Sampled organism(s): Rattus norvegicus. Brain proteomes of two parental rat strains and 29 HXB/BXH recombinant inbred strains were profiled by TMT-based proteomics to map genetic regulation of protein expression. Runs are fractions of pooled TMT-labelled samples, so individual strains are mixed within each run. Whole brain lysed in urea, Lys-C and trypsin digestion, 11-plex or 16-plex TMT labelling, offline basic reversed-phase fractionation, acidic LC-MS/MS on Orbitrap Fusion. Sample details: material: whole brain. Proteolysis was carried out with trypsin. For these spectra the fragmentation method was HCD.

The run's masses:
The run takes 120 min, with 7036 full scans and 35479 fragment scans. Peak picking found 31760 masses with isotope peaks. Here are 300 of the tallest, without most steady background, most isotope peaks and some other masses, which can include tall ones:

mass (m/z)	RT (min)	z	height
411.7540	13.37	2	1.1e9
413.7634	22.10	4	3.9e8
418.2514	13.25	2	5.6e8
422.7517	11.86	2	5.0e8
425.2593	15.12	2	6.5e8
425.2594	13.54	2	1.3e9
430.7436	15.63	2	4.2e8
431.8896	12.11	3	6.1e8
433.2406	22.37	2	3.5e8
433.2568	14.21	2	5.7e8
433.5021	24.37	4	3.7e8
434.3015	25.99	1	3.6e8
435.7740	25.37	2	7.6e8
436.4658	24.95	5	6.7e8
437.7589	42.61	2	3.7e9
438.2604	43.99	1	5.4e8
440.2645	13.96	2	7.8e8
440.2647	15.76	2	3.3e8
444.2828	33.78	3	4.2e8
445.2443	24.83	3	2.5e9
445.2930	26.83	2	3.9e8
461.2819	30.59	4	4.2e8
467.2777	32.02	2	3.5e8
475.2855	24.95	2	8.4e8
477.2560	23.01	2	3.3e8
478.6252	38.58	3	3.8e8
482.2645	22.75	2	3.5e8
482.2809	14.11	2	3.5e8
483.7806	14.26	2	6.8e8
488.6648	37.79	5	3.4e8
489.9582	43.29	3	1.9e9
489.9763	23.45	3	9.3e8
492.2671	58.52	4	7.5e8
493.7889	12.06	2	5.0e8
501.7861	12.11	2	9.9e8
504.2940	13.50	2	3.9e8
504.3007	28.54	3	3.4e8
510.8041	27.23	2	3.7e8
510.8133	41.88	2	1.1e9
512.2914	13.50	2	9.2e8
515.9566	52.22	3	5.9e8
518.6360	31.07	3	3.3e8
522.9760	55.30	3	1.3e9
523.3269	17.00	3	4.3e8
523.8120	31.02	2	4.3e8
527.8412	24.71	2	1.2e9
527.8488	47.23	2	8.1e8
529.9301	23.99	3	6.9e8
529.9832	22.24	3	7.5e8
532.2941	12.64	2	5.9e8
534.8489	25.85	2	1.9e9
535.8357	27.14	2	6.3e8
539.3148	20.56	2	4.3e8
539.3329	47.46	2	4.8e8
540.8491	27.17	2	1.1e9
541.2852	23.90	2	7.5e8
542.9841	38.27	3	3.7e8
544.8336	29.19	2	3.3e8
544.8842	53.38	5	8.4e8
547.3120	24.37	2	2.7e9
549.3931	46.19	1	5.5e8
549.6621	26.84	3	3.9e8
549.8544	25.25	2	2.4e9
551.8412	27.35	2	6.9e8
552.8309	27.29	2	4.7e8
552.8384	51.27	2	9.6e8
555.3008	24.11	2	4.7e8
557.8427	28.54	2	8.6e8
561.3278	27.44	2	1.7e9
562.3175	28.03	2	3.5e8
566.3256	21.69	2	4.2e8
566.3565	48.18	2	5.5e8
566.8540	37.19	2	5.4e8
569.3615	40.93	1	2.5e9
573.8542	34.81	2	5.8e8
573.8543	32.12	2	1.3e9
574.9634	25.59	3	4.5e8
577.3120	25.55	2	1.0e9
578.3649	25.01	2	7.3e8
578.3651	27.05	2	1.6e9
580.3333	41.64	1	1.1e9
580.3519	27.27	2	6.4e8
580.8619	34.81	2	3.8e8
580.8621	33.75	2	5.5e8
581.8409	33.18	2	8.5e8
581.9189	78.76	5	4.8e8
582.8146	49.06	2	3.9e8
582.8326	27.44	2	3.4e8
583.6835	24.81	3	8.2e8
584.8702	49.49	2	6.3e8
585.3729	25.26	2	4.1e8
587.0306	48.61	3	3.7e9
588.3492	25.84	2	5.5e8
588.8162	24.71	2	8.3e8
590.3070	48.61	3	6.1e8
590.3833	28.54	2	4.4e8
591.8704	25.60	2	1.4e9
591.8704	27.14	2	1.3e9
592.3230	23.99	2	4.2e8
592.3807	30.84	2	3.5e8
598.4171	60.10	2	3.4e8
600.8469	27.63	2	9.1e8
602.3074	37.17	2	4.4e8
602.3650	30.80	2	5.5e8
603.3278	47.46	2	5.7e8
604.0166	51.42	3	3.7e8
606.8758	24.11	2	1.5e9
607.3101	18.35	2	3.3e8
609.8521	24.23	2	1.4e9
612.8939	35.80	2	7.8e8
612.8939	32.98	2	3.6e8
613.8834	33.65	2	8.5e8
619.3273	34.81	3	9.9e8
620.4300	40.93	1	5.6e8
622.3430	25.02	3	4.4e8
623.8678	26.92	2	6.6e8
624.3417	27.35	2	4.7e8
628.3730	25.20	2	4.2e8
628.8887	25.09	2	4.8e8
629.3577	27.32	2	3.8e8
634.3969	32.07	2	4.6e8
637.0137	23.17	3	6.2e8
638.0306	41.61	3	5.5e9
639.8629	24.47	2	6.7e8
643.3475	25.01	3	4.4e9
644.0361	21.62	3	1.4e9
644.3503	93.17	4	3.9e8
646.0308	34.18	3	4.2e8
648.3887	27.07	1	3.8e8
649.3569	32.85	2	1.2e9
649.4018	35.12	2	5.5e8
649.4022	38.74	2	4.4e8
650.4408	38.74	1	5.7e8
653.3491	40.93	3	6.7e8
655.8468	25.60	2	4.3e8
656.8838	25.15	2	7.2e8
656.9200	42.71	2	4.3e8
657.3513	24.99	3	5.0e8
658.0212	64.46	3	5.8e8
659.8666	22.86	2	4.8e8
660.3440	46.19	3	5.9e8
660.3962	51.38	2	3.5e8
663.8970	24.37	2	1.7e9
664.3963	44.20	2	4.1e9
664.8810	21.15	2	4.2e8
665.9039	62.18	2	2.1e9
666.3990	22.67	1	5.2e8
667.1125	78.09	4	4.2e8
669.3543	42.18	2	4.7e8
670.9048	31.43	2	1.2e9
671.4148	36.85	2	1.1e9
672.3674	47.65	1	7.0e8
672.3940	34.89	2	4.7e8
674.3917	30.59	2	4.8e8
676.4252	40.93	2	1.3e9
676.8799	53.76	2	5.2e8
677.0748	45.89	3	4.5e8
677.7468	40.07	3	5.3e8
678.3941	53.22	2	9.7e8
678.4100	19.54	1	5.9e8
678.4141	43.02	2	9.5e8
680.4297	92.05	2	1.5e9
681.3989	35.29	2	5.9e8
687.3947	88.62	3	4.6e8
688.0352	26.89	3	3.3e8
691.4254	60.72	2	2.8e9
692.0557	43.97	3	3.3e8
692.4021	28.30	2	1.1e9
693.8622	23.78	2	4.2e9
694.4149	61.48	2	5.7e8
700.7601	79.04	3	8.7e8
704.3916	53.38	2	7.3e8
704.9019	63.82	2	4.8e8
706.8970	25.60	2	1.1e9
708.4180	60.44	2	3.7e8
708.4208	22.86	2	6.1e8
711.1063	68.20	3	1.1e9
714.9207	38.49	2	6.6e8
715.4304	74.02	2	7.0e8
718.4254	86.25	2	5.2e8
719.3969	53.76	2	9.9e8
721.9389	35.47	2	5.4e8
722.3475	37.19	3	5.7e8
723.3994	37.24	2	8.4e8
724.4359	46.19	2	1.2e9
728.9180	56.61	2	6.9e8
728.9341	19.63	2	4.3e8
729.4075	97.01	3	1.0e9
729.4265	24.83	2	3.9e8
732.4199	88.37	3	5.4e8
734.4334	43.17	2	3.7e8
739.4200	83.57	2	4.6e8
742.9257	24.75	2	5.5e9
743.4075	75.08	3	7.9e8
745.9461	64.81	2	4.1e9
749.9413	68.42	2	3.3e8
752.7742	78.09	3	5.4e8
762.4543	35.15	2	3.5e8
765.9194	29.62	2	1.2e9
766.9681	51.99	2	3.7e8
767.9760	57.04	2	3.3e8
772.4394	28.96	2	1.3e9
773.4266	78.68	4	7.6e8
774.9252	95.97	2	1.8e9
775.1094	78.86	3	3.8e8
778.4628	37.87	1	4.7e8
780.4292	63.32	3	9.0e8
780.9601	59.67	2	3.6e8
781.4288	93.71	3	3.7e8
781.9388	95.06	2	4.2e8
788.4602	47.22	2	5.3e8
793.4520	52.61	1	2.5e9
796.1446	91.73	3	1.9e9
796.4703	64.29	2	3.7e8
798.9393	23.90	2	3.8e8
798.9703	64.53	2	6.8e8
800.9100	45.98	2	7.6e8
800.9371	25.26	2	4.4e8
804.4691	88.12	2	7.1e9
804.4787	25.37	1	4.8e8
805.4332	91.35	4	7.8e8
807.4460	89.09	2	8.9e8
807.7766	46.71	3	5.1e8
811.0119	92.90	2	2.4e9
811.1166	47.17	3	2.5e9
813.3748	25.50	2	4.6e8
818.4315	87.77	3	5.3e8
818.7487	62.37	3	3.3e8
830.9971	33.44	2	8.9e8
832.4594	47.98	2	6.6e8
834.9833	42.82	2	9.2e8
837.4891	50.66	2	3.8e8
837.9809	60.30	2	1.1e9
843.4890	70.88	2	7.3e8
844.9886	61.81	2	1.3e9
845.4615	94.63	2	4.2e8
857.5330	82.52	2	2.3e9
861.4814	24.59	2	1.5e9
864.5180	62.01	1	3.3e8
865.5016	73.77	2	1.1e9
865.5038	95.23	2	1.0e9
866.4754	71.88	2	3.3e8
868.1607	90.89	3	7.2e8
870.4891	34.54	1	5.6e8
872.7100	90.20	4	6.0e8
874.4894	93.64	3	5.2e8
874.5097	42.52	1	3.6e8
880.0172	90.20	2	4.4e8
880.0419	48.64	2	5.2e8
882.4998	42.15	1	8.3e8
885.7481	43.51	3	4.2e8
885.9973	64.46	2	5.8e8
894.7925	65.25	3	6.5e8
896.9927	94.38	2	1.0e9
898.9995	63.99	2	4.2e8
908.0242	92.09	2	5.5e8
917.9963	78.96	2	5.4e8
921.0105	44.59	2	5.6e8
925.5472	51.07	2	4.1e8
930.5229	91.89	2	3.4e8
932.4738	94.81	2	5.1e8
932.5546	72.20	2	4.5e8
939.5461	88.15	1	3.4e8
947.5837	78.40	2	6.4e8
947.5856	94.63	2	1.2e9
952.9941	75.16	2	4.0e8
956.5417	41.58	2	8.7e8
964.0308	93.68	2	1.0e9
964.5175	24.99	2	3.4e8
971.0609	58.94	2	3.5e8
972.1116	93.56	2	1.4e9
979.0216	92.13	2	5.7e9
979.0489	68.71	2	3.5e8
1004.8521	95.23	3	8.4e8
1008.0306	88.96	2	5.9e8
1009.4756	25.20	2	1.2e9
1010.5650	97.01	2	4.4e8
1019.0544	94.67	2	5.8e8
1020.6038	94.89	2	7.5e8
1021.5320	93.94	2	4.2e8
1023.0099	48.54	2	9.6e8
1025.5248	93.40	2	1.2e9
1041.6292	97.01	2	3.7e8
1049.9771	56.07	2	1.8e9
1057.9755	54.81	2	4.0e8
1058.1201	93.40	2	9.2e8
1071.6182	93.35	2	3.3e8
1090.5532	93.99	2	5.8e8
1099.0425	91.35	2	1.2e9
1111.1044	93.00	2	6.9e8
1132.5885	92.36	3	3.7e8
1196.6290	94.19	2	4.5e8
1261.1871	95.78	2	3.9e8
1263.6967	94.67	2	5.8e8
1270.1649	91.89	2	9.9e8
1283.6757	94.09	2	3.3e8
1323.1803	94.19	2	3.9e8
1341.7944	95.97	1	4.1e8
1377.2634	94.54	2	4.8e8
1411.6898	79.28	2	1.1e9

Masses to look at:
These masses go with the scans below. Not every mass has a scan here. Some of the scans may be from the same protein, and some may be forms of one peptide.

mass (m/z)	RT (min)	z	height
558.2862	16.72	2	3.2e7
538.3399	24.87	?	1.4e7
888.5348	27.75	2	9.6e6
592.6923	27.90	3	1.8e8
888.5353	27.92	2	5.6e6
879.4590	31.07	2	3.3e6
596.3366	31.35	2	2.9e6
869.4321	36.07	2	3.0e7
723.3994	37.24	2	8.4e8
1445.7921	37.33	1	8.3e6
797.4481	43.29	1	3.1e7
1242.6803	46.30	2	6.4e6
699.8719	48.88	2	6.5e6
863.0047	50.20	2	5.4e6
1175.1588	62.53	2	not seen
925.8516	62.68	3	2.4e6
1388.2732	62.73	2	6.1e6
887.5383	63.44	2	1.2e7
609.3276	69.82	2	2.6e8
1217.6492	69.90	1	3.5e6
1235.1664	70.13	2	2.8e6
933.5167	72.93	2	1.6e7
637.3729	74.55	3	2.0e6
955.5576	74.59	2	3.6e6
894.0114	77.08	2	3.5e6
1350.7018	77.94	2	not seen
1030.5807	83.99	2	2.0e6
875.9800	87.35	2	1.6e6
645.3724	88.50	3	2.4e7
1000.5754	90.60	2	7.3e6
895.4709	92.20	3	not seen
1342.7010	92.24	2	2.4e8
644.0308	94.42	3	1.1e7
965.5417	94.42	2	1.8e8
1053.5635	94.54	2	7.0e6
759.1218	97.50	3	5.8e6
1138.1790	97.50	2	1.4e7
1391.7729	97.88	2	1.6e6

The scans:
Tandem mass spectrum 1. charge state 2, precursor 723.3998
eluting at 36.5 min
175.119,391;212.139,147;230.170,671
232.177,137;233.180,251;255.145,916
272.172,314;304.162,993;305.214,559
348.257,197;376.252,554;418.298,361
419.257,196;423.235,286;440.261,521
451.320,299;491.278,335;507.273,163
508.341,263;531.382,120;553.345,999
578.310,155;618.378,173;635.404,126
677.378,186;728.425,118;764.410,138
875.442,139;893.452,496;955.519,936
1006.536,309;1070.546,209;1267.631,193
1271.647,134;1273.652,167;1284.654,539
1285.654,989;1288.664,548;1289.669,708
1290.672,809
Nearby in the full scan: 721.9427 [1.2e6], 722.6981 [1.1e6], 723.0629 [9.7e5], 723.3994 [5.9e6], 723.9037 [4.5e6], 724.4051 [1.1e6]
Fragment annotation: y5 553.35 | y9 955.52 | y2-NH3 255.15 | whole tag 305.21 | b1 376.25 | y4 440.26 | b6 893.45 | y1 175.12 | b2 491.28 | y2 272.17 | b7 1006.54 | y4-NH3 423.24 | y10 1070.55 | a1 348.26 | b4 677.38 | b3 578.31 | b6-H2O 875.44 | b5 764.41
Best candidate: (+304.21)-ADSVSELPAPR [0.99]

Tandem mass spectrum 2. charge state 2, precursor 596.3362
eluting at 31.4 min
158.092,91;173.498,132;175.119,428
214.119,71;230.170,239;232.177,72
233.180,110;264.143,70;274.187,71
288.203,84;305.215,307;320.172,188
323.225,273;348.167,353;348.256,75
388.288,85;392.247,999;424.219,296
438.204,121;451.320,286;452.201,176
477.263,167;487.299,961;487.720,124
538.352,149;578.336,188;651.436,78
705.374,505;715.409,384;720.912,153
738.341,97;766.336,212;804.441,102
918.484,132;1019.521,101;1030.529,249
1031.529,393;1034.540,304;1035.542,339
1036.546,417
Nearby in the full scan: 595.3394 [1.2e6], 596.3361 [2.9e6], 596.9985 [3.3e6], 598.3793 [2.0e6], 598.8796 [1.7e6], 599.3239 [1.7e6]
Fragment annotation: y4 487.30 | b4 705.37 | y1 175.12 | y6 715.41 | whole tag 305.22 | b2 477.26 | b6 918.48 | b5 804.44 | y1-NH3 158.09 | y2 274.19
Best candidate: (+304.21)-GDLDVNVR [0.99]

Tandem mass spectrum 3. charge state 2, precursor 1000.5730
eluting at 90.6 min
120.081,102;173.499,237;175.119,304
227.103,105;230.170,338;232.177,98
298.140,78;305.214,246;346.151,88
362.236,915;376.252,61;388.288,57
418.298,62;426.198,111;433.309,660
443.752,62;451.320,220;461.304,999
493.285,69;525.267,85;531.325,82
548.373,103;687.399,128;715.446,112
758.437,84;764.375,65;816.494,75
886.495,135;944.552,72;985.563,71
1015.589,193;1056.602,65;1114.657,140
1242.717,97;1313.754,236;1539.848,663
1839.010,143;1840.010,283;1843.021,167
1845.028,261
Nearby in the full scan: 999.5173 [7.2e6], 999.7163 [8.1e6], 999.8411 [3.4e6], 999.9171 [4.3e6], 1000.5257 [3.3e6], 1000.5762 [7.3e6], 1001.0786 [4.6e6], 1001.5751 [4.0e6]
Fragment annotation: b2 461.30 | b1 362.24 | y15 1539.85 | a2 433.31 | y1 175.12 | whole tag 305.21 | y13 1313.75 | y10 1015.59 | y11 1114.66 | b6 886.50 | b4 687.40 | y7 715.45 | int(PEAQ) 426.20 | int(PE) 227.10 | y12 1242.72 | int(PEAQV) 525.27 | b5 758.44 | y5 531.33 | int(PEA) 298.14 | y8 816.49 | y9 944.55 | b7 985.56 | b8 1056.60
Best candidate: (+304.21)-GVPEAQVAQTALSGLVR [0.99]

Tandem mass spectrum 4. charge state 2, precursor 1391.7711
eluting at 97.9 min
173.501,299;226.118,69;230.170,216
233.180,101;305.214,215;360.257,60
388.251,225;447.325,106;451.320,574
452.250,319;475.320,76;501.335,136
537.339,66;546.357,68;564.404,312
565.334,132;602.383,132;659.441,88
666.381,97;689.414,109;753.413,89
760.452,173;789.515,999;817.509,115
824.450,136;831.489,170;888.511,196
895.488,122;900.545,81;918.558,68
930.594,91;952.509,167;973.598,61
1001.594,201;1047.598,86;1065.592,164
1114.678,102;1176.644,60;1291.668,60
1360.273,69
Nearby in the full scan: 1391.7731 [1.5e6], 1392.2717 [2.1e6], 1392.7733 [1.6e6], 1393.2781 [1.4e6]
Fragment annotation: y4 789.52 | y1 451.32 | b1 452.25 | y2 564.40 | whole tag 305.21 | b8-CH4SO 1001.59 | b7-CH4SO 888.51 | b5-CH4SO 760.45 | b6-CH4SO 831.49 | b7 952.51 | b8 1065.59 | b5 824.45 | b2-CH4SO 501.34 | b2 565.33 | b3-CH4SO 602.38 | b6 895.49 | b4-CH4SO 689.41 | b9-CH4SO 1114.68 | b3 666.38 | b4 753.41 | y6 1047.60 | y5-H2O 900.55 | int(PQ) 226.12 | y5 918.56 | a2 537.34 | y8 1291.67 | y7 1176.64
Best candidate: (+304.21)-M(+15.99)ITSAAGIISLLDEEEPQLK(+304.21) [0.99]

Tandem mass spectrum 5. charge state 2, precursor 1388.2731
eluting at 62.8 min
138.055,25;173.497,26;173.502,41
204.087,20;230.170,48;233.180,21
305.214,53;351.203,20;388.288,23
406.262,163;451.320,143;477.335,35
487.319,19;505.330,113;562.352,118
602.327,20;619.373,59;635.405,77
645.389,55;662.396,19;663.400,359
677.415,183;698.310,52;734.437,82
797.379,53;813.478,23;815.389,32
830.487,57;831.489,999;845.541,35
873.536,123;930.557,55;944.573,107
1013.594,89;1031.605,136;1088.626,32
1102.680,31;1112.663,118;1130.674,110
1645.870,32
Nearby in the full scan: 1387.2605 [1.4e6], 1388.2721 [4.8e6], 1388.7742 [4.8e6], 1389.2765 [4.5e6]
Fragment annotation: y5 831.49 | b4 663.40 | y3 677.42 | b1 406.26 | y1 451.32 | b8 1031.61 | b6 873.54 | b3 562.35 | b9-H2O 1112.66 | b2 505.33 | b9 1130.67 | b7 944.57 | b8-H2O 1013.59 | y4 734.44 | a4 635.41 | b4-H2O 645.39 | y6 930.56 | whole tag 305.21 | a2 477.34 | a6 845.54 | y8 1088.63 | y14 1645.87 | a9 1102.68 | y5-H2O 813.48 | int(VPGP) 351.20 | b2-H2O 487.32
Best candidate: (+304.21)-TVGTPIASVPGSTNTGTVPGPEK(+304.21) [0.90]; or (+304.21)-TVGTPIASVPGSTNTTGVPGPEK(+304.21) [0.05]

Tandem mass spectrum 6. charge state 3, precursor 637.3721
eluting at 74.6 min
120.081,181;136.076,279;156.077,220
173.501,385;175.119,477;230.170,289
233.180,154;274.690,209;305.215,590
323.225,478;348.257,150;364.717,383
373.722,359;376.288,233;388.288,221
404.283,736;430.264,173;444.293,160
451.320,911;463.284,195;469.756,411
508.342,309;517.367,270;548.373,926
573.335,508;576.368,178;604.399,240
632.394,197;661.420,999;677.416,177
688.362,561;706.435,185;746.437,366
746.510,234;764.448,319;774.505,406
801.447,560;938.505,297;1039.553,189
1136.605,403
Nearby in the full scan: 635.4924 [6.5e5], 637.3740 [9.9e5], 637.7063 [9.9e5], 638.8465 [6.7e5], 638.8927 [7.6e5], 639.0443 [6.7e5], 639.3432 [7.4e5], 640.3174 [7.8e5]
Fragment annotation: y2 548.37 | y1 451.32 | whole tag 305.22 | b5-H2O 746.44 | b5 764.45 | y2²⁺ 274.69 | b2 463.28 | b3 576.37 | b4 677.42
Best candidate: (+304.21)-GTITSIAALDDPK(+304.21) [0.98]

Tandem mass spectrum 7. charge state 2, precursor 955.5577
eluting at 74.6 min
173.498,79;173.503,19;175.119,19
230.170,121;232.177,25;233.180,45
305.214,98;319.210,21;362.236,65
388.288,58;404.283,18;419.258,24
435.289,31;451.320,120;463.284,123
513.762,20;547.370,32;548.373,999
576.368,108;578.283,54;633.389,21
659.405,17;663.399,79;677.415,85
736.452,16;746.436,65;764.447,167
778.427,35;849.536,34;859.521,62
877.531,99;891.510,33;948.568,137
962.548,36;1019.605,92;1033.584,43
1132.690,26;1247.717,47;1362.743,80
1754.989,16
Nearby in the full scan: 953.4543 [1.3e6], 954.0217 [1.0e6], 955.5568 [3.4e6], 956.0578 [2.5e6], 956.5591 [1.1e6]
The same neutral mass as scan 6, in a different charge state and at about the same time. Shared peaks include that scan's b2, b3, b4, b5, y1 and y2.
Fragment annotation: y2 548.37 | b5 764.45 | b7 948.57 | b2 463.28 | y1 451.32 | b3 576.37 | b6 877.53 | whole tag 305.21 | b8 1019.61 | b4 677.42 | b11 1362.74 | y3 663.40 | b5-H2O 746.44 | b1 362.24 | b6-H2O 859.52 | b10 1247.72 | y7 1033.58 | y6 962.55 | y4 778.43 | a6 849.54 | y5 891.51 | a2 435.29 | b9 1132.69 | b4-H2O 659.41 | a5 736.45
Best candidate: (+304.21)-GTITSIAALDDPK(+304.21) [0.99]

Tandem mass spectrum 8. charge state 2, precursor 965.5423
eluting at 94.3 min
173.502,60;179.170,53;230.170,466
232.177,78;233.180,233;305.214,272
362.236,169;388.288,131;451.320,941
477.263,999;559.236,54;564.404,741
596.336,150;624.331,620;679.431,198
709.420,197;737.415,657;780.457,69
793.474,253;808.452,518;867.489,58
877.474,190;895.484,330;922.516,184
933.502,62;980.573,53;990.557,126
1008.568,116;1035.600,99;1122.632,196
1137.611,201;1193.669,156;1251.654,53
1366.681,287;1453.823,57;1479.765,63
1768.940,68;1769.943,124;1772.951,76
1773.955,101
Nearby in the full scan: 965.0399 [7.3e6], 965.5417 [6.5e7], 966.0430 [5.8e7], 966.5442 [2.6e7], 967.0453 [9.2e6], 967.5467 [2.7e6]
Fragment annotation: b2 477.26 | y1 451.32 | y2 564.40 | b4 737.42 | b3 624.33 | b5 808.45 | b6 895.48 | b10 1366.68 | whole tag 305.21 | y4 793.47 | b8 1137.61 | y3 679.43 | a4 709.42 | y7 1122.63 | b6-H2O 877.47 | y5 922.52 | b1 362.24 | y8 1193.67 | a3 596.34 | b7-H2O 990.56 | b7 1008.57 | y6 1035.60 | a5 780.46 | b11 1479.77 | a6 867.49 | y10 1453.82 | b9 1251.65 | a7 980.57
Best candidate: (+304.21)-GDFLASLENDIK(+304.21) [0.99]

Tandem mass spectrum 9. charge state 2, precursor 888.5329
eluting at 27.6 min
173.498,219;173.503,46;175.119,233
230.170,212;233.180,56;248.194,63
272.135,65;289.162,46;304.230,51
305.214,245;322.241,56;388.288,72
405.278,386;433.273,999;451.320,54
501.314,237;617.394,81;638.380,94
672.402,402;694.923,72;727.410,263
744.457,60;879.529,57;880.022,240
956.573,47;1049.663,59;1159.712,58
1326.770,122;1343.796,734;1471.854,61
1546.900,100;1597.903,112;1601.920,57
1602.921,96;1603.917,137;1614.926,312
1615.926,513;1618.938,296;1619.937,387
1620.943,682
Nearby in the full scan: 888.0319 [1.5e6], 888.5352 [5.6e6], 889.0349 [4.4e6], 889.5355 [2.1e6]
Fragment annotation: b1 433.27 | y9 1343.80 | y9²⁺ 672.40 | a1 405.28 | y6 727.41 | whole tag 305.21 | p-NH3²⁺ 880.02 | y4 501.31 | y1 175.12 | y9-NH3 1326.77 | b6²⁺ 638.38 | int(PSK(+304.21)) 617.39 | b7²⁺ 694.92 | y2-NH3 272.14 | b8²⁺ 744.46 | b4 1049.66 | y7 1159.71 | p-H2O²⁺ 879.53 | int(PSK(+304.21)PEI) 956.57 | y2 289.16
Best candidate: (+304.21)-QPSK(+304.21)PEIVNR [0.99]

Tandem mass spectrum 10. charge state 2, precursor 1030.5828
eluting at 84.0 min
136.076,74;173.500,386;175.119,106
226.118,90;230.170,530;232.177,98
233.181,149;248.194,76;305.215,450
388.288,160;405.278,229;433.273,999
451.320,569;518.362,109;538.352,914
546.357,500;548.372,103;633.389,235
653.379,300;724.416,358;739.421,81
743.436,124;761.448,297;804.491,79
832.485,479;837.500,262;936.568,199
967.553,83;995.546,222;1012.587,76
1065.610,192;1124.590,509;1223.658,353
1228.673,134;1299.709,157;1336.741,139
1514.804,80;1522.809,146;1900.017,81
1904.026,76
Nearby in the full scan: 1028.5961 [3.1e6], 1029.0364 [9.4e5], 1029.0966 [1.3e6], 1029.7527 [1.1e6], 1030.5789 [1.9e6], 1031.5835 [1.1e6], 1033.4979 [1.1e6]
Fragment annotation: b1 433.27 | y2 538.35 | y1 451.32 | b7 1124.59 | b2 546.36 | b5 832.49 | whole tag 305.22 | y4 724.42 | b8 1223.66 | y3 653.38 | b4 761.45 | y5 837.50 | b3 633.39 | a1 405.28 | b6 995.55 | y6 936.57 | y7 1065.61 | y9 1299.71 | b11 1522.81 | b9 1336.74 | y8 1228.67 | b4-H2O 743.44 | a2 518.36 | a6 967.55 | y11 1514.80 | a5 804.49 | imm Y 136.08
Best candidate: (+304.21)-QISQAYEVLADSK(+304.21) [0.99]

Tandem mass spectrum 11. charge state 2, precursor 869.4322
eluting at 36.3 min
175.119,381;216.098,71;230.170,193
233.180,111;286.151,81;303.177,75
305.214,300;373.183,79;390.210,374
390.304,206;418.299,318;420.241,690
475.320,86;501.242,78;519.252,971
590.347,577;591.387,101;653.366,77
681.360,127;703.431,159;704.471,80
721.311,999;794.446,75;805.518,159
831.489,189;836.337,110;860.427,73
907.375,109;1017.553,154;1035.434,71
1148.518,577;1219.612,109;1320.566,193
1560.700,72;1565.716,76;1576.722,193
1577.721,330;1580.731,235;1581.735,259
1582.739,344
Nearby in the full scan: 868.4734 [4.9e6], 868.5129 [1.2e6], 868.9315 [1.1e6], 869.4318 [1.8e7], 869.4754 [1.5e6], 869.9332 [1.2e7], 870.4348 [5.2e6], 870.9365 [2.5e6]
Fragment annotation: y6 721.31 | y4 519.25 | b3 590.35 | y10 1148.52 | y1 175.12 | y3 390.21 | b1 418.30 | whole tag 305.21 | a1 390.30 | y12 1320.57 | b5 831.49 | b4 703.43 | b7 1017.55 | y7 836.34 | b9 1219.61 | y8 907.38 | b2 475.32 | y2-NH3 286.15 | y3-NH3 373.18 | y4-H2O 501.24 | y2 303.18 | p-H2O²⁺ 860.43 | y9 1035.43 | int(SQ) 216.10
Best candidate: (+304.21)-LGDLQADSDESQR [0.99]

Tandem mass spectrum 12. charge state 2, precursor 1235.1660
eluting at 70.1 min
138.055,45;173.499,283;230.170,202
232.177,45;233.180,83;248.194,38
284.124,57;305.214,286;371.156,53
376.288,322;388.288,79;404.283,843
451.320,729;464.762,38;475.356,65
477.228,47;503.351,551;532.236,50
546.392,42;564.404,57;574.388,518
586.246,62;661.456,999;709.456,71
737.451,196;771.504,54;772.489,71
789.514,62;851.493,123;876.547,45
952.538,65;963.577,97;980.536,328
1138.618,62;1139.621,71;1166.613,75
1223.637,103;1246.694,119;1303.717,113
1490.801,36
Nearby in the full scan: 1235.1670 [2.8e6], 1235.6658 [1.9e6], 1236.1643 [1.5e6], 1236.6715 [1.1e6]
Fragment annotation: y3 661.46 | b1 404.28 | y1 451.32 | b2 503.35 | b3 574.39 | b6 980.54 | a1 376.29 | whole tag 305.21 | b4 737.45 | b5 851.49 | y9 1246.69 | y10 1303.72 | b8 1223.64 | y6 963.58 | b7 1166.61 | a4 709.46 | y4-NH3 772.49 | a7 13C 1139.62 | a2 475.36 | a6 952.54 | int(PGESSQ) 586.25 | y4 789.51 | a7 1138.62 | int(PGE) 284.12 | y2 564.40 | y4-H2O 771.50 | int(PGES) 371.16 | y5 876.55 | a3 546.39
Best candidate: (+304.21)-VVAYNEWGPGESSQPIK(+304.21) [0.99]

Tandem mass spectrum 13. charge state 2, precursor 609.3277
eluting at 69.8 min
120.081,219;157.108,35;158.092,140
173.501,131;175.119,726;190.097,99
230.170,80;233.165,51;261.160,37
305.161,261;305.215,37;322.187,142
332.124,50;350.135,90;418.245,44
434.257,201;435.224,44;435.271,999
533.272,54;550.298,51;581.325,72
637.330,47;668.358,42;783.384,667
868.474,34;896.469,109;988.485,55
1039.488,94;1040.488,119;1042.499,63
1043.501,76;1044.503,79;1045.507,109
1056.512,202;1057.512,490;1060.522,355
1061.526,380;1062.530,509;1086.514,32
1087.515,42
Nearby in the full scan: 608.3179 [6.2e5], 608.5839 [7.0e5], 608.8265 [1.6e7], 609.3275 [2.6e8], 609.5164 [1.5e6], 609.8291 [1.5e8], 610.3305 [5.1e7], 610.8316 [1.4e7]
Fragment annotation: y3 435.27 | y1 175.12 | b4 783.38 | y2-NH3 305.16 | imm F 120.08 | b1 434.26 | y2 322.19 | y1-NH3 158.09 | b5 896.47 | int(FSD) 350.14 | b2 581.33 | y4-NH3 533.27 | int(IF-CO) 233.17 | y4 550.30 | int(FSD-H2O) 332.12 | y5 637.33 | y3-NH3 418.25 | b3 668.36 | whole tag 305.22 | int(IF) 261.16 | y1-H2O 157.11 | a5 868.47
Best candidate: (+304.21)-EFSDIFR [0.90]

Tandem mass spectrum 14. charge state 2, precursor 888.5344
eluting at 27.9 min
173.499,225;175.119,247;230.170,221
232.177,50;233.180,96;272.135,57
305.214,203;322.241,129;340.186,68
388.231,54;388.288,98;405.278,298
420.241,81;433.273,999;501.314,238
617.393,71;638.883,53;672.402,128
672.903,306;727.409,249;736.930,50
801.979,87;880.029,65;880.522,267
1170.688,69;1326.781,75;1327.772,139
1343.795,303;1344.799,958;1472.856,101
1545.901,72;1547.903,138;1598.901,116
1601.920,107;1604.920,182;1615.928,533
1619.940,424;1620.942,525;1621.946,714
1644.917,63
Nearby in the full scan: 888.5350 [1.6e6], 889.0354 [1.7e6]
Same precursor as scan 9 and at about the same time. The peaks in common include that scan's b1, y1, y4, y6, y9 and y9²⁺.
Fragment annotation: b1 433.27 | y9 1343.80 | a1 405.28 | y6 727.41 | y1 175.12 | y4 501.31 | whole tag 305.21 | y9²⁺ 672.40 | y9-NH3 1326.78 | int(PSK(+304.21)) 617.39 | int(PEI) 340.19 | p-NH3²⁺ 880.03 | y2-NH3 272.14 | y3 388.23
Best candidate: (+304.21)-QPSK(+304.21)PEIVNR [0.99]

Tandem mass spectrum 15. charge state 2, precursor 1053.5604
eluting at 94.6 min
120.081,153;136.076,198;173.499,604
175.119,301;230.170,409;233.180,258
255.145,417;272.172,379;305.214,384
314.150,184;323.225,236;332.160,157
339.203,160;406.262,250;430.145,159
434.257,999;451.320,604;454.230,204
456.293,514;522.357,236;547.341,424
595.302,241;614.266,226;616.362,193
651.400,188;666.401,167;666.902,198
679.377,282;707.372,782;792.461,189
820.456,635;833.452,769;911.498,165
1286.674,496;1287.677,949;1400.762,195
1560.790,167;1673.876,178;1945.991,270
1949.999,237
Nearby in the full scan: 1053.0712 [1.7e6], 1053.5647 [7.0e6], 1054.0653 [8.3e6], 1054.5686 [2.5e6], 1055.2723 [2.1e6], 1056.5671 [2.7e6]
Fragment annotation: b1 434.26 | b3 707.37 | y7 833.45 | b4 820.46 | y4 456.29 | y11 1286.67 | b2 547.34 | y2-NH3 255.15 | whole tag 305.21 | y2 272.17 | y1 175.12 | a3 679.38 | a1 406.26 | int(PLQD) 454.23 | a4 792.46 | int(PLQ) 339.20 | imm F 120.08
Best candidate: (+304.21)-ELC(+57.02)LPLQDTFEALPR [0.99]

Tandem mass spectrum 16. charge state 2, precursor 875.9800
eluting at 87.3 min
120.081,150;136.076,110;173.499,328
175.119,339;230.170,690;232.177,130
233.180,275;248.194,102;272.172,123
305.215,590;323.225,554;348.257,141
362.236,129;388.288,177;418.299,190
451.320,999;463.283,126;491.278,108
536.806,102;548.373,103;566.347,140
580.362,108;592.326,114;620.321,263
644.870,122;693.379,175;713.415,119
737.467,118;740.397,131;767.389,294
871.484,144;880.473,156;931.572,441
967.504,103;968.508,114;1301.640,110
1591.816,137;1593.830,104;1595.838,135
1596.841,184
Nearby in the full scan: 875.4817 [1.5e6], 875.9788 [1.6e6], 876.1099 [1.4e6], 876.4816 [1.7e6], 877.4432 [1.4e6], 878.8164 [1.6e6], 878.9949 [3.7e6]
Fragment annotation: y1 451.32 | whole tag 305.22 | b4 767.39 | b3 620.32 | b5 880.47 | imm F 120.08 | y5 871.48 | y2 566.35 | b1 362.24 | a2 463.28 | y3 713.42 | a3 592.33 | b6 13C 968.51 | b2 491.28 | b6 967.50
Best candidate: (+304.21)-GEEFLSAFDK(+304.21) [0.99]

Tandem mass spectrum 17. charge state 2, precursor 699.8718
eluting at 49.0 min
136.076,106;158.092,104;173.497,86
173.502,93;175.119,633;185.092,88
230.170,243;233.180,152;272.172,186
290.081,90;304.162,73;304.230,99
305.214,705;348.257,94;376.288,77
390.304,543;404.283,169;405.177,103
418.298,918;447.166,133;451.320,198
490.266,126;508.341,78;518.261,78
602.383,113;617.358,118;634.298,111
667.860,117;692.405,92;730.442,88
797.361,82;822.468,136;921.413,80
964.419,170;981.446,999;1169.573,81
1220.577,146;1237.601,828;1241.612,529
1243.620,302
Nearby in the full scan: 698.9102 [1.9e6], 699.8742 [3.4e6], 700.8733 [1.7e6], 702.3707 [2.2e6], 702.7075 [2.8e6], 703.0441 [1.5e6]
Fragment annotation: y8 981.45 | b1 418.30 | whole tag 305.21 | y1 175.12 | a1 390.30 | y8-NH3 964.42 | b5 822.47 | y3-NH3 447.17 | b3 602.38 | y5 634.30 | imm Y 136.08 | y1-NH3 158.09 | int(PSYG) 405.18 | int(C(+57.02)E) 290.08 | int(PS) 185.09 | y6 797.36 | int(PSYGL) 518.26 | y2 304.16
Best candidate: (+304.21)-LPSYGLC(+57.02)ER [0.99]

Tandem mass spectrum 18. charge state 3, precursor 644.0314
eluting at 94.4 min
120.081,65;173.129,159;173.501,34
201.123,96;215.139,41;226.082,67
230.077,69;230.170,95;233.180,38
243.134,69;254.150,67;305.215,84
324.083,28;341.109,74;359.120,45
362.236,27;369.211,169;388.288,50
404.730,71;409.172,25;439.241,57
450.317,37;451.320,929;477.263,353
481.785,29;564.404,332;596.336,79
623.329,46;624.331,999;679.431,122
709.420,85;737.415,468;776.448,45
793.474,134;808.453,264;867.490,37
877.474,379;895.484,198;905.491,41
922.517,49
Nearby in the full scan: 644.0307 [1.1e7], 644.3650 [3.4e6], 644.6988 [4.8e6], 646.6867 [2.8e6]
The same neutral mass as scan 8, at another charge and at about the same time. Shared peaks include scan 8's b4, b5, b6, y1, y2, y3, y4 and y5.
Fragment annotation: b3 624.33 | y1 451.32 | b4 737.42 | b6-H2O 877.47 | b2 477.26 | y2 564.40 | b5 808.45 | b6 895.48 | int(SL-CO) 173.13 | y4 793.47 | y3 679.43 | int(SL) 201.12 | a4 709.42 | whole tag 305.22 | a3 596.34 | int(END-H2O) 341.11 | int(ND) 230.08 | int(LE) 243.13 | imm F 120.08 | y5 922.52 | int(END) 359.12 | y4-NH3 776.45 | int(LE-CO) 215.14 | y5-NH3 905.49 | a6 867.49 | b1 362.24
Best candidate: (+304.21)-GDFLASLENDIK(+304.21) [0.99]

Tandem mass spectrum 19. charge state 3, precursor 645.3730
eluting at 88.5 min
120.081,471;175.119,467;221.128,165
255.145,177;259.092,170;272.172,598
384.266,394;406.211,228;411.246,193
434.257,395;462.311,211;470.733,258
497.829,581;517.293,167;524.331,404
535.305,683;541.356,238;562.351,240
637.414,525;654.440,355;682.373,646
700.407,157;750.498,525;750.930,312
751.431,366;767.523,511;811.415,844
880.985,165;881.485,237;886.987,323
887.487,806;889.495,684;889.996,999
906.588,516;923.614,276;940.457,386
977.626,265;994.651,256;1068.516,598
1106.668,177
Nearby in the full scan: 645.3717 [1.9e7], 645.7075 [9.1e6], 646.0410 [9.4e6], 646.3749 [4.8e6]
Fragment annotation: b4 811.42 | b2 535.31 | b3 682.37 | b7 1068.52 | y2 272.17 | y9²⁺ 497.83 | y6-NH3 750.50 | y5-NH3 637.41 | y8-NH3 906.59 | y6 767.52 | imm F 120.08 | y1 175.12 | y4-NH3 524.33 | b1 434.26 | y6²⁺ 384.27 | b5 940.46 | y13²⁺ 13C 751.43 | y5 654.44 | y13²⁺ 750.93 | y8 923.61 | y9-NH3 977.63 | y9 994.65 | y10²⁺ 562.35 | y4 541.36 | y8²⁺ 462.31 | y3-NH3 411.25 | y10-NH3 1106.67 | y2-NH3 255.15 | int(EE) 259.09 | b2-H2O 517.29 | y12²⁺ 700.41
Best candidate: (+304.21)-ETFEEAGVLLLRPR [0.99]

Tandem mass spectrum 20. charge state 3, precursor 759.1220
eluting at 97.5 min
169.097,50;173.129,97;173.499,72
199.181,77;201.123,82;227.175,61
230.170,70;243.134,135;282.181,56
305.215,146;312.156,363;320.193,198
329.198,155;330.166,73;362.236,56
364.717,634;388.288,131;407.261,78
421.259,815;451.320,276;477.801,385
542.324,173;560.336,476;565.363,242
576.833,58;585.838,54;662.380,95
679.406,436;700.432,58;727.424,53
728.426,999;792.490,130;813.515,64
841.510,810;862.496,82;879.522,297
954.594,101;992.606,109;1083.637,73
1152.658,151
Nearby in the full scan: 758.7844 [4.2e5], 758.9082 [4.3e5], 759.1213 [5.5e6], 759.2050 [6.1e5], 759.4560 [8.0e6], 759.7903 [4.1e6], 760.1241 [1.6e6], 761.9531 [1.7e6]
Fragment annotation: b5 728.43 | b6 841.51 | b3 560.34 | y3 679.41 | int(LES-H2O) 312.16 | y5 879.52 | y1 451.32 | y2 565.36 | b3-H2O 542.32 | b9-H2O 1152.66 | whole tag 305.22 | int(LE) 243.13 | y4 792.49 | y6 992.61 | b7 954.59 | int(SL-CO) 173.13 | y3-NH3 662.38 | y5-NH3 862.50 | int(SL) 201.12 | int(IL-CO) 199.18 | b8 1083.64 | int(LES) 330.17 | a6 813.52 | int(IL) 227.18 | a5 700.43 | int(PAI) 282.18 | b1 362.24 | int(PA) 169.10
Best candidate: (+304.21)-GPTPAILESLISINNK(+304.21) [0.99]

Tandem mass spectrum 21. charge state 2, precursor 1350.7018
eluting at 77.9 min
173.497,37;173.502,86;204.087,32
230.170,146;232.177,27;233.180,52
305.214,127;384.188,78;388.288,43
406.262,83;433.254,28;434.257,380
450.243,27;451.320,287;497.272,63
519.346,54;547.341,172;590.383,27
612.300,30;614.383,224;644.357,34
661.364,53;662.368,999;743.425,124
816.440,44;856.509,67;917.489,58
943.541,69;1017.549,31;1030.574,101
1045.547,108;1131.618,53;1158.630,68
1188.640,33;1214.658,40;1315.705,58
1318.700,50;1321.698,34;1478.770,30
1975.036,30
Fragment annotation: b3 662.37 | b1 434.26 | y1 451.32 | y2 614.38 | b2 547.34 | whole tag 305.21 | y3 743.43 | b7 1045.55 | y6 1030.57 | a1 406.26 | int(PGTQ) 384.19 | y5 943.54 | b8 1158.63 | y4 856.51 | int(PGTQL) 497.27 | b6 917.49 | y9-CH4SO 1315.71 | a2 519.35 | y7 1131.62 | p-CH4SO²⁺ 1318.70 | b5 816.44 | y8-CH4SO 1214.66 | b3-H2O 644.36 | b9 1321.70 | a7 1017.55 | y10-CH4SO 1478.77 | y15-CH4SO 1975.04
Best candidate: (+304.21)-EIDPGTQLYTM(+15.99)TSSLEYK(+304.21) [0.99]

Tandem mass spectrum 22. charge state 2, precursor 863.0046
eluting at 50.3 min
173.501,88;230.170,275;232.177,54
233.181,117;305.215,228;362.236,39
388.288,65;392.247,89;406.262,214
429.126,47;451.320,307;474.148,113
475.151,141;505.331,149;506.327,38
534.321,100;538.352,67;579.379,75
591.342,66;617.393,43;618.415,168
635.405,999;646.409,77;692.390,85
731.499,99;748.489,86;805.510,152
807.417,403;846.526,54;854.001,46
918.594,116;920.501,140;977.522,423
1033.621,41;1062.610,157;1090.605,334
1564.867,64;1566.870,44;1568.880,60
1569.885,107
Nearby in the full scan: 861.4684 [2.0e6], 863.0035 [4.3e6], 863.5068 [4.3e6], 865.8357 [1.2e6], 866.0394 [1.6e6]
Fragment annotation: y3 635.41 | b7 977.52 | b5 807.42 | b8 1090.61 | y1 451.32 | whole tag 305.22 | b1 406.26 | a8 1062.61 | y5 805.51 | b6 920.50 | y6 918.59 | b2 534.32 | y4 748.49 | b4 692.39 | y2 538.35 | b3 591.34 | p-H2O²⁺ 854.00 | y3-H2O 617.39 | y7 1033.62 | a2 506.33
Best candidate: (+304.21)-TQGTDLGLPSK(+304.21) [0.99]

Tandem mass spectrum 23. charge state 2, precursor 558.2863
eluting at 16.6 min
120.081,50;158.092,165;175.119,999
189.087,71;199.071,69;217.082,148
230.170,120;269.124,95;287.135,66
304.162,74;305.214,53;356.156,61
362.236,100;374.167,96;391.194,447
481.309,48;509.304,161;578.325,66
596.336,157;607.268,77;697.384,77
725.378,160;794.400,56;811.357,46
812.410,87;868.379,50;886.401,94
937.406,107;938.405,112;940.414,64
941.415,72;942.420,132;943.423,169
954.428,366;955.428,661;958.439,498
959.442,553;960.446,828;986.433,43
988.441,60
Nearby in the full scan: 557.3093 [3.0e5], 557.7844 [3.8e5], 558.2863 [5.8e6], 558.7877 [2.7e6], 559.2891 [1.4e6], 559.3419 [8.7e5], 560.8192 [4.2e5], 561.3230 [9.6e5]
Fragment annotation: y1 175.12 | y3 391.19 | y1-NH3 158.09 | b2 509.30 | b4 725.38 | b3 596.34 | b1 362.24 | y3-NH3 374.17 | b5 812.41 | a4 697.38 | y5 607.27 | y2 304.16 | y2-NH3 287.14 | b3-H2O 578.33 | b5-H2O 794.40 | whole tag 305.21 | imm F 120.08 | a2 481.31
Best candidate: (+304.21)-GFSESER [0.99]

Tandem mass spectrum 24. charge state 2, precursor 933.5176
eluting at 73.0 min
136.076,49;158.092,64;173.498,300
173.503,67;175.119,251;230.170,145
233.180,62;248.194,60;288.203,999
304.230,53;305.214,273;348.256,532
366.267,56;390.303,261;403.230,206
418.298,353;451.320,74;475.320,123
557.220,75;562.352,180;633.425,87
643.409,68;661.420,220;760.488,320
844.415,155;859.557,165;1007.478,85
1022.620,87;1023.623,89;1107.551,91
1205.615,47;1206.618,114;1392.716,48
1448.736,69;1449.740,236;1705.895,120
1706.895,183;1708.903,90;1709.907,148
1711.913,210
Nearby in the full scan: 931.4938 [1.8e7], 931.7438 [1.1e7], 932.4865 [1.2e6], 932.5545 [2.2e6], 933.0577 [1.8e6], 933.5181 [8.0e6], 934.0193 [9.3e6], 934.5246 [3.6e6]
Fragment annotation: y2 288.20 | b1 418.30 | b5 760.49 | whole tag 305.21 | a1 390.30 | y1 175.12 | b4 661.42 | y3 403.23 | b3 562.35 | b6 859.56 | y7 844.42 | b2 475.32 | b7 13C 1023.62 | a4 633.43 | b7 1022.62 | y8 1007.48 | int(PTQDD) 557.22 | y13 1448.74 | b4-H2O 643.41 | y1-NH3 158.09 | imm Y 136.08 | y10 1205.62
Best candidate: (+304.21)-IGSVVVYPTQDDLR [0.99]

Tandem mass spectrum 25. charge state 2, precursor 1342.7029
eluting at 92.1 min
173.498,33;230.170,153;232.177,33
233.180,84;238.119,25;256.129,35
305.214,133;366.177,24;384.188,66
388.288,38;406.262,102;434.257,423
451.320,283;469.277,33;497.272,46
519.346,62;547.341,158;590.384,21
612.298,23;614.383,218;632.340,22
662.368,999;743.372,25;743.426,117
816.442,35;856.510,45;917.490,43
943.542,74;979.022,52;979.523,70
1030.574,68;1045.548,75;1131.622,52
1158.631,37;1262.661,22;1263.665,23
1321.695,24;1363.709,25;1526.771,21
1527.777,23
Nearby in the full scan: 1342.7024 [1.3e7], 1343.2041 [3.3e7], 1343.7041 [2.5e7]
Against scan 21, the neutral mass is about 16.00 Da lighter. Recurring here: that scan's b9, y1, y2, y3, y4, y5, y6 and y7.
Fragment annotation: b3 662.37 | b1 434.26 | y1 451.32 | y2 614.38 | b2 547.34 | whole tag 305.21 | y3 743.43 | a1 406.26 | b7 1045.55 | y5 943.54 | y6 1030.57 | int(PGTQ) 384.19 | a2 519.35 | y7 1131.62 | int(PGTQL) 497.27 | y4 856.51 | b6 917.49 | b8 1158.63 | b5 816.44 | int(PGT) 256.13 | y9 1363.71 | int(PGT-H2O) 238.12 | b9 1321.70 | y8 13C 1263.67 | y10 13C 1527.78 | y8 1262.66 | y10 1526.77
Best candidate: (+304.21)-EIDPGTQLYTMTSSLEYK(+304.21) [0.99]

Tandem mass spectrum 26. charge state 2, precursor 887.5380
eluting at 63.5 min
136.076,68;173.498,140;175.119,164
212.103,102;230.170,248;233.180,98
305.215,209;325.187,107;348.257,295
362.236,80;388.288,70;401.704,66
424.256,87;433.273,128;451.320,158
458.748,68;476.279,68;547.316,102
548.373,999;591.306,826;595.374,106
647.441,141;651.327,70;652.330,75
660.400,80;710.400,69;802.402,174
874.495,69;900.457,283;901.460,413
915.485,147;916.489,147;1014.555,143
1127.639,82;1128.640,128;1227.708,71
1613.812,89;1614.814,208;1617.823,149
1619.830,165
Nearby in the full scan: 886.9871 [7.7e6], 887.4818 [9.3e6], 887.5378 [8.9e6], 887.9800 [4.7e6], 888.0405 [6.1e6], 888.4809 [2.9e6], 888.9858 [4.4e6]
Fragment annotation: y2 548.37 | b3 591.31 | whole tag 305.22 | b5 802.40 | y1 451.32 | b6 13C 916.49 | b6 915.49 | b7 1014.56 | y3 647.44 | int(PNI) 325.19 | int(PN) 212.10 | int(PNIV) 424.26 | b8 1127.64 | b1 362.24 | b2 476.28
Best candidate: (+304.21)-GNDPNIVIVPK(+304.21) [0.99]

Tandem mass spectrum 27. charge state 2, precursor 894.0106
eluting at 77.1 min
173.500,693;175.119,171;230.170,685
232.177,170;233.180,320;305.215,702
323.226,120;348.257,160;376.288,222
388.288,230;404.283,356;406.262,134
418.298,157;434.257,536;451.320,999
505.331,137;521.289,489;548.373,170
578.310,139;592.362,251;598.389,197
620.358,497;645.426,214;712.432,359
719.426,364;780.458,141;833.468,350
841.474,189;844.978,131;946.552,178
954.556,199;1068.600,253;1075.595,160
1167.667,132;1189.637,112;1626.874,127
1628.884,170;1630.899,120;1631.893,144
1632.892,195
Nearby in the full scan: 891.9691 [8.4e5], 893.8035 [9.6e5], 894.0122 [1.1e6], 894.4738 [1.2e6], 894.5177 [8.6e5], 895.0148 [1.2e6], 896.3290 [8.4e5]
Fragment annotation: y1 451.32 | whole tag 305.22 | b1 434.26 | b3 620.36 | b2 521.29 | b4 719.43 | y3 712.43 | b5 833.47 | y6 1068.60 | a3 592.36 | y5 954.56 | y2 598.39 | y4 841.47 | b6 946.55 | b7 1075.60 | a1 406.26 | y7 1167.67 | b8 1189.64
Best candidate: (+304.21)-ESVVNLENFK(+304.21) [0.99]

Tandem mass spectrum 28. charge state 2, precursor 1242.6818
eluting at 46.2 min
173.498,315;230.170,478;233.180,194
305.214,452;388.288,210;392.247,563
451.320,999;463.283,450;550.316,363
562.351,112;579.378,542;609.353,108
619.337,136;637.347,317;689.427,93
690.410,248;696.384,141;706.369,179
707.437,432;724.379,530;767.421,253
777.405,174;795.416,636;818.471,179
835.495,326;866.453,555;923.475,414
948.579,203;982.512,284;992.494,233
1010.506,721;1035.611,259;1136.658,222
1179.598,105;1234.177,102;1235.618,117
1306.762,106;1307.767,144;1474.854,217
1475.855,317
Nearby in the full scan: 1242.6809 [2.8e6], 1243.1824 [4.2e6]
Fragment annotation: y1 451.32 | b9 1010.51 | b6 795.42 | b1 392.25 | b7 866.45 | y2 579.38 | b5 724.38 | whole tag 305.21 | b2 463.28 | y3 707.44 | b8 923.48 | b3 550.32 | y4 835.50 | b4 637.35 | y11 13C 1475.86 | a9 982.51 | y6 1035.61 | a6 767.42 | y3-NH3 690.41 | b9-H2O 992.49 | y7 1136.66 | y11 1474.85 | y5 948.58 | b5-H2O 706.37 | y4-NH3 818.47 | b6-H2O 777.41 | y9 13C 1307.77 | a5 696.38 | b4-H2O 619.34 | b12 1235.62 | y2-NH3 562.35 | a4 609.35 | y9 1306.76 | p-NH3²⁺ 1234.18 | y3-H2O 689.43
Best candidate: (+304.21)-SASSSAAGSPAGLTSLQQQK(+304.21) [0.99]

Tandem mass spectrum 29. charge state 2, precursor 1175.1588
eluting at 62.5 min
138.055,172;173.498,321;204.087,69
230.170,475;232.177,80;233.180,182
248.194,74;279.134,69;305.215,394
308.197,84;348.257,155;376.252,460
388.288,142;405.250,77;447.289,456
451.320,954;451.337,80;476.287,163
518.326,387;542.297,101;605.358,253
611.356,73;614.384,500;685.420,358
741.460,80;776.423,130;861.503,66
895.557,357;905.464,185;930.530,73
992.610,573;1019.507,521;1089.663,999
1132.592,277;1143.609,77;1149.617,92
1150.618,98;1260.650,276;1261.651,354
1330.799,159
Fragment annotation: y7 1089.66 | y1 451.32 | y6 992.61 | b8 1019.51 | y2 614.38 | b1 376.25 | b2 447.29 | whole tag 305.22 | b3 518.33 | y3 685.42 | y5 895.56 | b10 13C 1261.65 | b9 1132.59 | b10 1260.65 | b4 605.36 | b7 905.46 | int(PPPLA) 476.29 | y9 1330.80 | a1 348.26 | b6 776.42 | int(PPLAY) 542.30 | int(PPL) 308.20 | int(PPPL) 405.25
Best candidate: (+304.21)-AAASGNENIQPPPLAYK(+304.21) [0.99]

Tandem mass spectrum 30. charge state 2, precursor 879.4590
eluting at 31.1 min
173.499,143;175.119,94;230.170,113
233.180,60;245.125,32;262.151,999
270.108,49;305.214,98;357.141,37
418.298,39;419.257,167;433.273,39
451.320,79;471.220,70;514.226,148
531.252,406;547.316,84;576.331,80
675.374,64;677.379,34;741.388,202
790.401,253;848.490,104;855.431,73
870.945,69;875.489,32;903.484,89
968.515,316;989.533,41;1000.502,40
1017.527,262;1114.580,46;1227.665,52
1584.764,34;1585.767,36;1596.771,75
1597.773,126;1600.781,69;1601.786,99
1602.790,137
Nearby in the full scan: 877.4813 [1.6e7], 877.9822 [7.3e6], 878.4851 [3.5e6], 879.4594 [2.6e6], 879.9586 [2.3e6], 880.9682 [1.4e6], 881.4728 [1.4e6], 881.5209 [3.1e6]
Fragment annotation: y2 262.15 | y5 531.25 | y9 968.52 | b6 1017.53 | b4 790.40 | y7 741.39 | b1 419.26 | y5-NH3 514.23 | whole tag 305.21 | y1 175.12 | b5 903.48 | b2 547.32 | y8 855.43 | int(QDLN) 471.22 | p-NH3²⁺ 870.95 | b3 675.37 | b8 1227.67 | int(PGD) 270.11 | b7 1114.58 | a6 989.53 | b6-NH3 1000.50 | int(PGDS) 357.14 | y2-NH3 245.13 | a5 875.49
Best candidate: (+304.21)-NQQDLNPIPGDSR [0.99]

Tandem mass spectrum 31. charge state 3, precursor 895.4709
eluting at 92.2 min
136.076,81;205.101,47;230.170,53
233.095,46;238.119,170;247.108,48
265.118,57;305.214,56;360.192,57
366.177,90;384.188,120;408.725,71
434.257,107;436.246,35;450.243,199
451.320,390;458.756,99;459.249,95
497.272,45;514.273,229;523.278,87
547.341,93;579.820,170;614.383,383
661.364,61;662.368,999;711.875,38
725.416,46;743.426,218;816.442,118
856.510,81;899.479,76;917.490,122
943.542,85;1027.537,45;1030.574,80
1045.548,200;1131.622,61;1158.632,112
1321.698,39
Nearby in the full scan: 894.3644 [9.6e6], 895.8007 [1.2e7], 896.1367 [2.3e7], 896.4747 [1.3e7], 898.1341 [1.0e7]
The same neutral mass as scan 25, in a different charge state and at about the same time. The peaks in common include that scan's b9, y1, y2, y3, y4, y5, y6 and y7.
Fragment annotation: b3 662.37 | y1 451.32 | y2 614.38 | y3 743.43 | b7 1045.55 | b6 917.49 | int(PGTQ) 384.19 | b5 816.44 | b8 1158.63 | b1 434.26 | b2 547.34 | y5 943.54 | y4 856.51 | imm Y 136.08 | y6 1030.57 | b6-H2O 899.48 | y7 1131.62 | int(YT) 265.12 | whole tag 305.21 | int(YT-H2O) 247.11 | int(TM-CO) 205.10 | y3-H2O 725.42 | int(TM) 233.10 | int(PGTQL) 497.27 | b7-H2O 1027.54 | b9 1321.70
Best candidate: (+304.21)-EIDPGTQLYTMTSSLEYK(+304.21) [0.99]

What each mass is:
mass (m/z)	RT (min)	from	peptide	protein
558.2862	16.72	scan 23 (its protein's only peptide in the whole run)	(+304.21)-GFSESER	Bzw1 (rests on one peptide)
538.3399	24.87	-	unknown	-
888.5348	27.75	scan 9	(+304.21)-QPSK(+304.21)PEIVNR	Alcam
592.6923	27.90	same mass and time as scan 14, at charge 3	(+304.21)-QPSK(+304.21)PEIVNR	Alcam
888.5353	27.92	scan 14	(+304.21)-QPSK(+304.21)PEIVNR	Alcam
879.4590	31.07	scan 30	(+304.21)-NQQDLNPIPGDSR	Dcc
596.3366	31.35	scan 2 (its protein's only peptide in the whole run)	(+304.21)-GDLDVNVR	Bltp2 (rests on one peptide)
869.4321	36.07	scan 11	(+304.21)-LGDLQADSDESQR	Myo18a
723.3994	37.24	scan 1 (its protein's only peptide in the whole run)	(+304.21)-ADSVSELPAPR	Chat (rests on one peptide)
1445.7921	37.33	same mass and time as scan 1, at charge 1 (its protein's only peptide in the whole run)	(+304.21)-ADSVSELPAPR	Chat (rests on one peptide)
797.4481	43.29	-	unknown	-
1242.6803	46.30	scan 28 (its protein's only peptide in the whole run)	(+304.21)-SASSSAAGSPAGLTSLQQQK(+304.21)	Vps37a (rests on one peptide)
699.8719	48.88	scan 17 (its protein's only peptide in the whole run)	(+304.21)-LPSYGLC(+57.02)ER	Calcoco1 (rests on one peptide)
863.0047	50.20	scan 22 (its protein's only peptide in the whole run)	(+304.21)-TQGTDLGLPSK(+304.21)	Fgd4 (rests on one peptide)
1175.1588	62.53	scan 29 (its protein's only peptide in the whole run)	(+304.21)-AAASGNENIQPPPLAYK(+304.21)	Rab3gap2 (rests on one peptide)
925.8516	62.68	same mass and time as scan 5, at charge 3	(+304.21)-TVGTPIASVPGSTNTGTVPGPEK(+304.21)	Psmd1
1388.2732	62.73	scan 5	(+304.21)-TVGTPIASVPGSTNTGTVPGPEK(+304.21)	Psmd1
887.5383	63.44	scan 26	(+304.21)-GNDPNIVIVPK(+304.21)	Prrc2b
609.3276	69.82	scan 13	(+304.21)-EFSDIFR	Nsf
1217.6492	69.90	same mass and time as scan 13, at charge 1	(+304.21)-EFSDIFR	Nsf
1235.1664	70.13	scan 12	(+304.21)-VVAYNEWGPGESSQPIK(+304.21)	Dcc
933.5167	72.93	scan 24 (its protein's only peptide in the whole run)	(+304.21)-IGSVVVYPTQDDLR	Tmem132b (rests on one peptide)
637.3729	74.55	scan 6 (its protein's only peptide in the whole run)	(+304.21)-GTITSIAALDDPK(+304.21)	Eng (rests on one peptide)
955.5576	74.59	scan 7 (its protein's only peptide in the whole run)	(+304.21)-GTITSIAALDDPK(+304.21)	Eng (rests on one peptide)
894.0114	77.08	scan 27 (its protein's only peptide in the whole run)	(+304.21)-ESVVNLENFK(+304.21)	RCG57827, isoform CRA_b (A6J5H9) (rests on one peptide)
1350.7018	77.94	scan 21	(+304.21)-EIDPGTQLYTM(+15.99)TSSLEYK(+304.21)	Alcam
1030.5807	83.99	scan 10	(+304.21)-QISQAYEVLADSK(+304.21)	Dnaja1
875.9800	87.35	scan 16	(+304.21)-GEEFLSAFDK(+304.21)	Prrc2b
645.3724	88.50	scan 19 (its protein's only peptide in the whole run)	(+304.21)-ETFEEAGVLLLRPR	Nudt19 (rests on one peptide)
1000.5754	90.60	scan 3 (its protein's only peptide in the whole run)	(+304.21)-GVPEAQVAQTALSGLVR	Abca7 (rests on one peptide)
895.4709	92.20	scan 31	(+304.21)-EIDPGTQLYTMTSSLEYK(+304.21)	Alcam
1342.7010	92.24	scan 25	(+304.21)-EIDPGTQLYTMTSSLEYK(+304.21)	Alcam
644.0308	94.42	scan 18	(+304.21)-GDFLASLENDIK(+304.21)	Nsf
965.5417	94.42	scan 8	(+304.21)-GDFLASLENDIK(+304.21)	Nsf
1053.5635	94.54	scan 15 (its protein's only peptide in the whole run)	(+304.21)-ELC(+57.02)LPLQDTFEALPR	Cnst (rests on one peptide)
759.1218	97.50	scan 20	(+304.21)-GPTPAILESLISINNK(+304.21)	Mtor
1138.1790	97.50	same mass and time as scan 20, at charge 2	(+304.21)-GPTPAILESLISINNK(+304.21)	Mtor
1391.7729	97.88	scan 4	(+304.21)-M(+15.99)ITSAAGIISLLDEEEPQLK(+304.21)	Psmd1

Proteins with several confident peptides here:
- Scans 4 and 5: 2 peptides of 26S proteasome non-ATPase regulatory subunit 1 (Psmd1, O88761). These scans cover residues 1-20 and 270-292 of its 953 residues.
- Scans 8, 13 and 18: 2 peptides of Vesicle-fusing ATPase (Nsf, Q9QUL6). These scans cover residues 226-232 and 478-489 of its 744 residues.
- Scans 9, 14, 21, 25 and 31: 2 peptides of CD166 antigen (Alcam, O35112). These scans cover residues 133-142 and 191-208 of its 583 residues.
- Scans 12 and 30: 2 peptides of Netrin receptor DCC (Dcc, Q63155). These scans cover residues 176-188 and 502-518 of its 1445 residues.
- Scans 16 and 26: 2 peptides of Proline-rich coiled-coil 2B (Prrc2b, D3ZZ51). These scans cover residues 72-82 and 826-835 of its 2240 residues.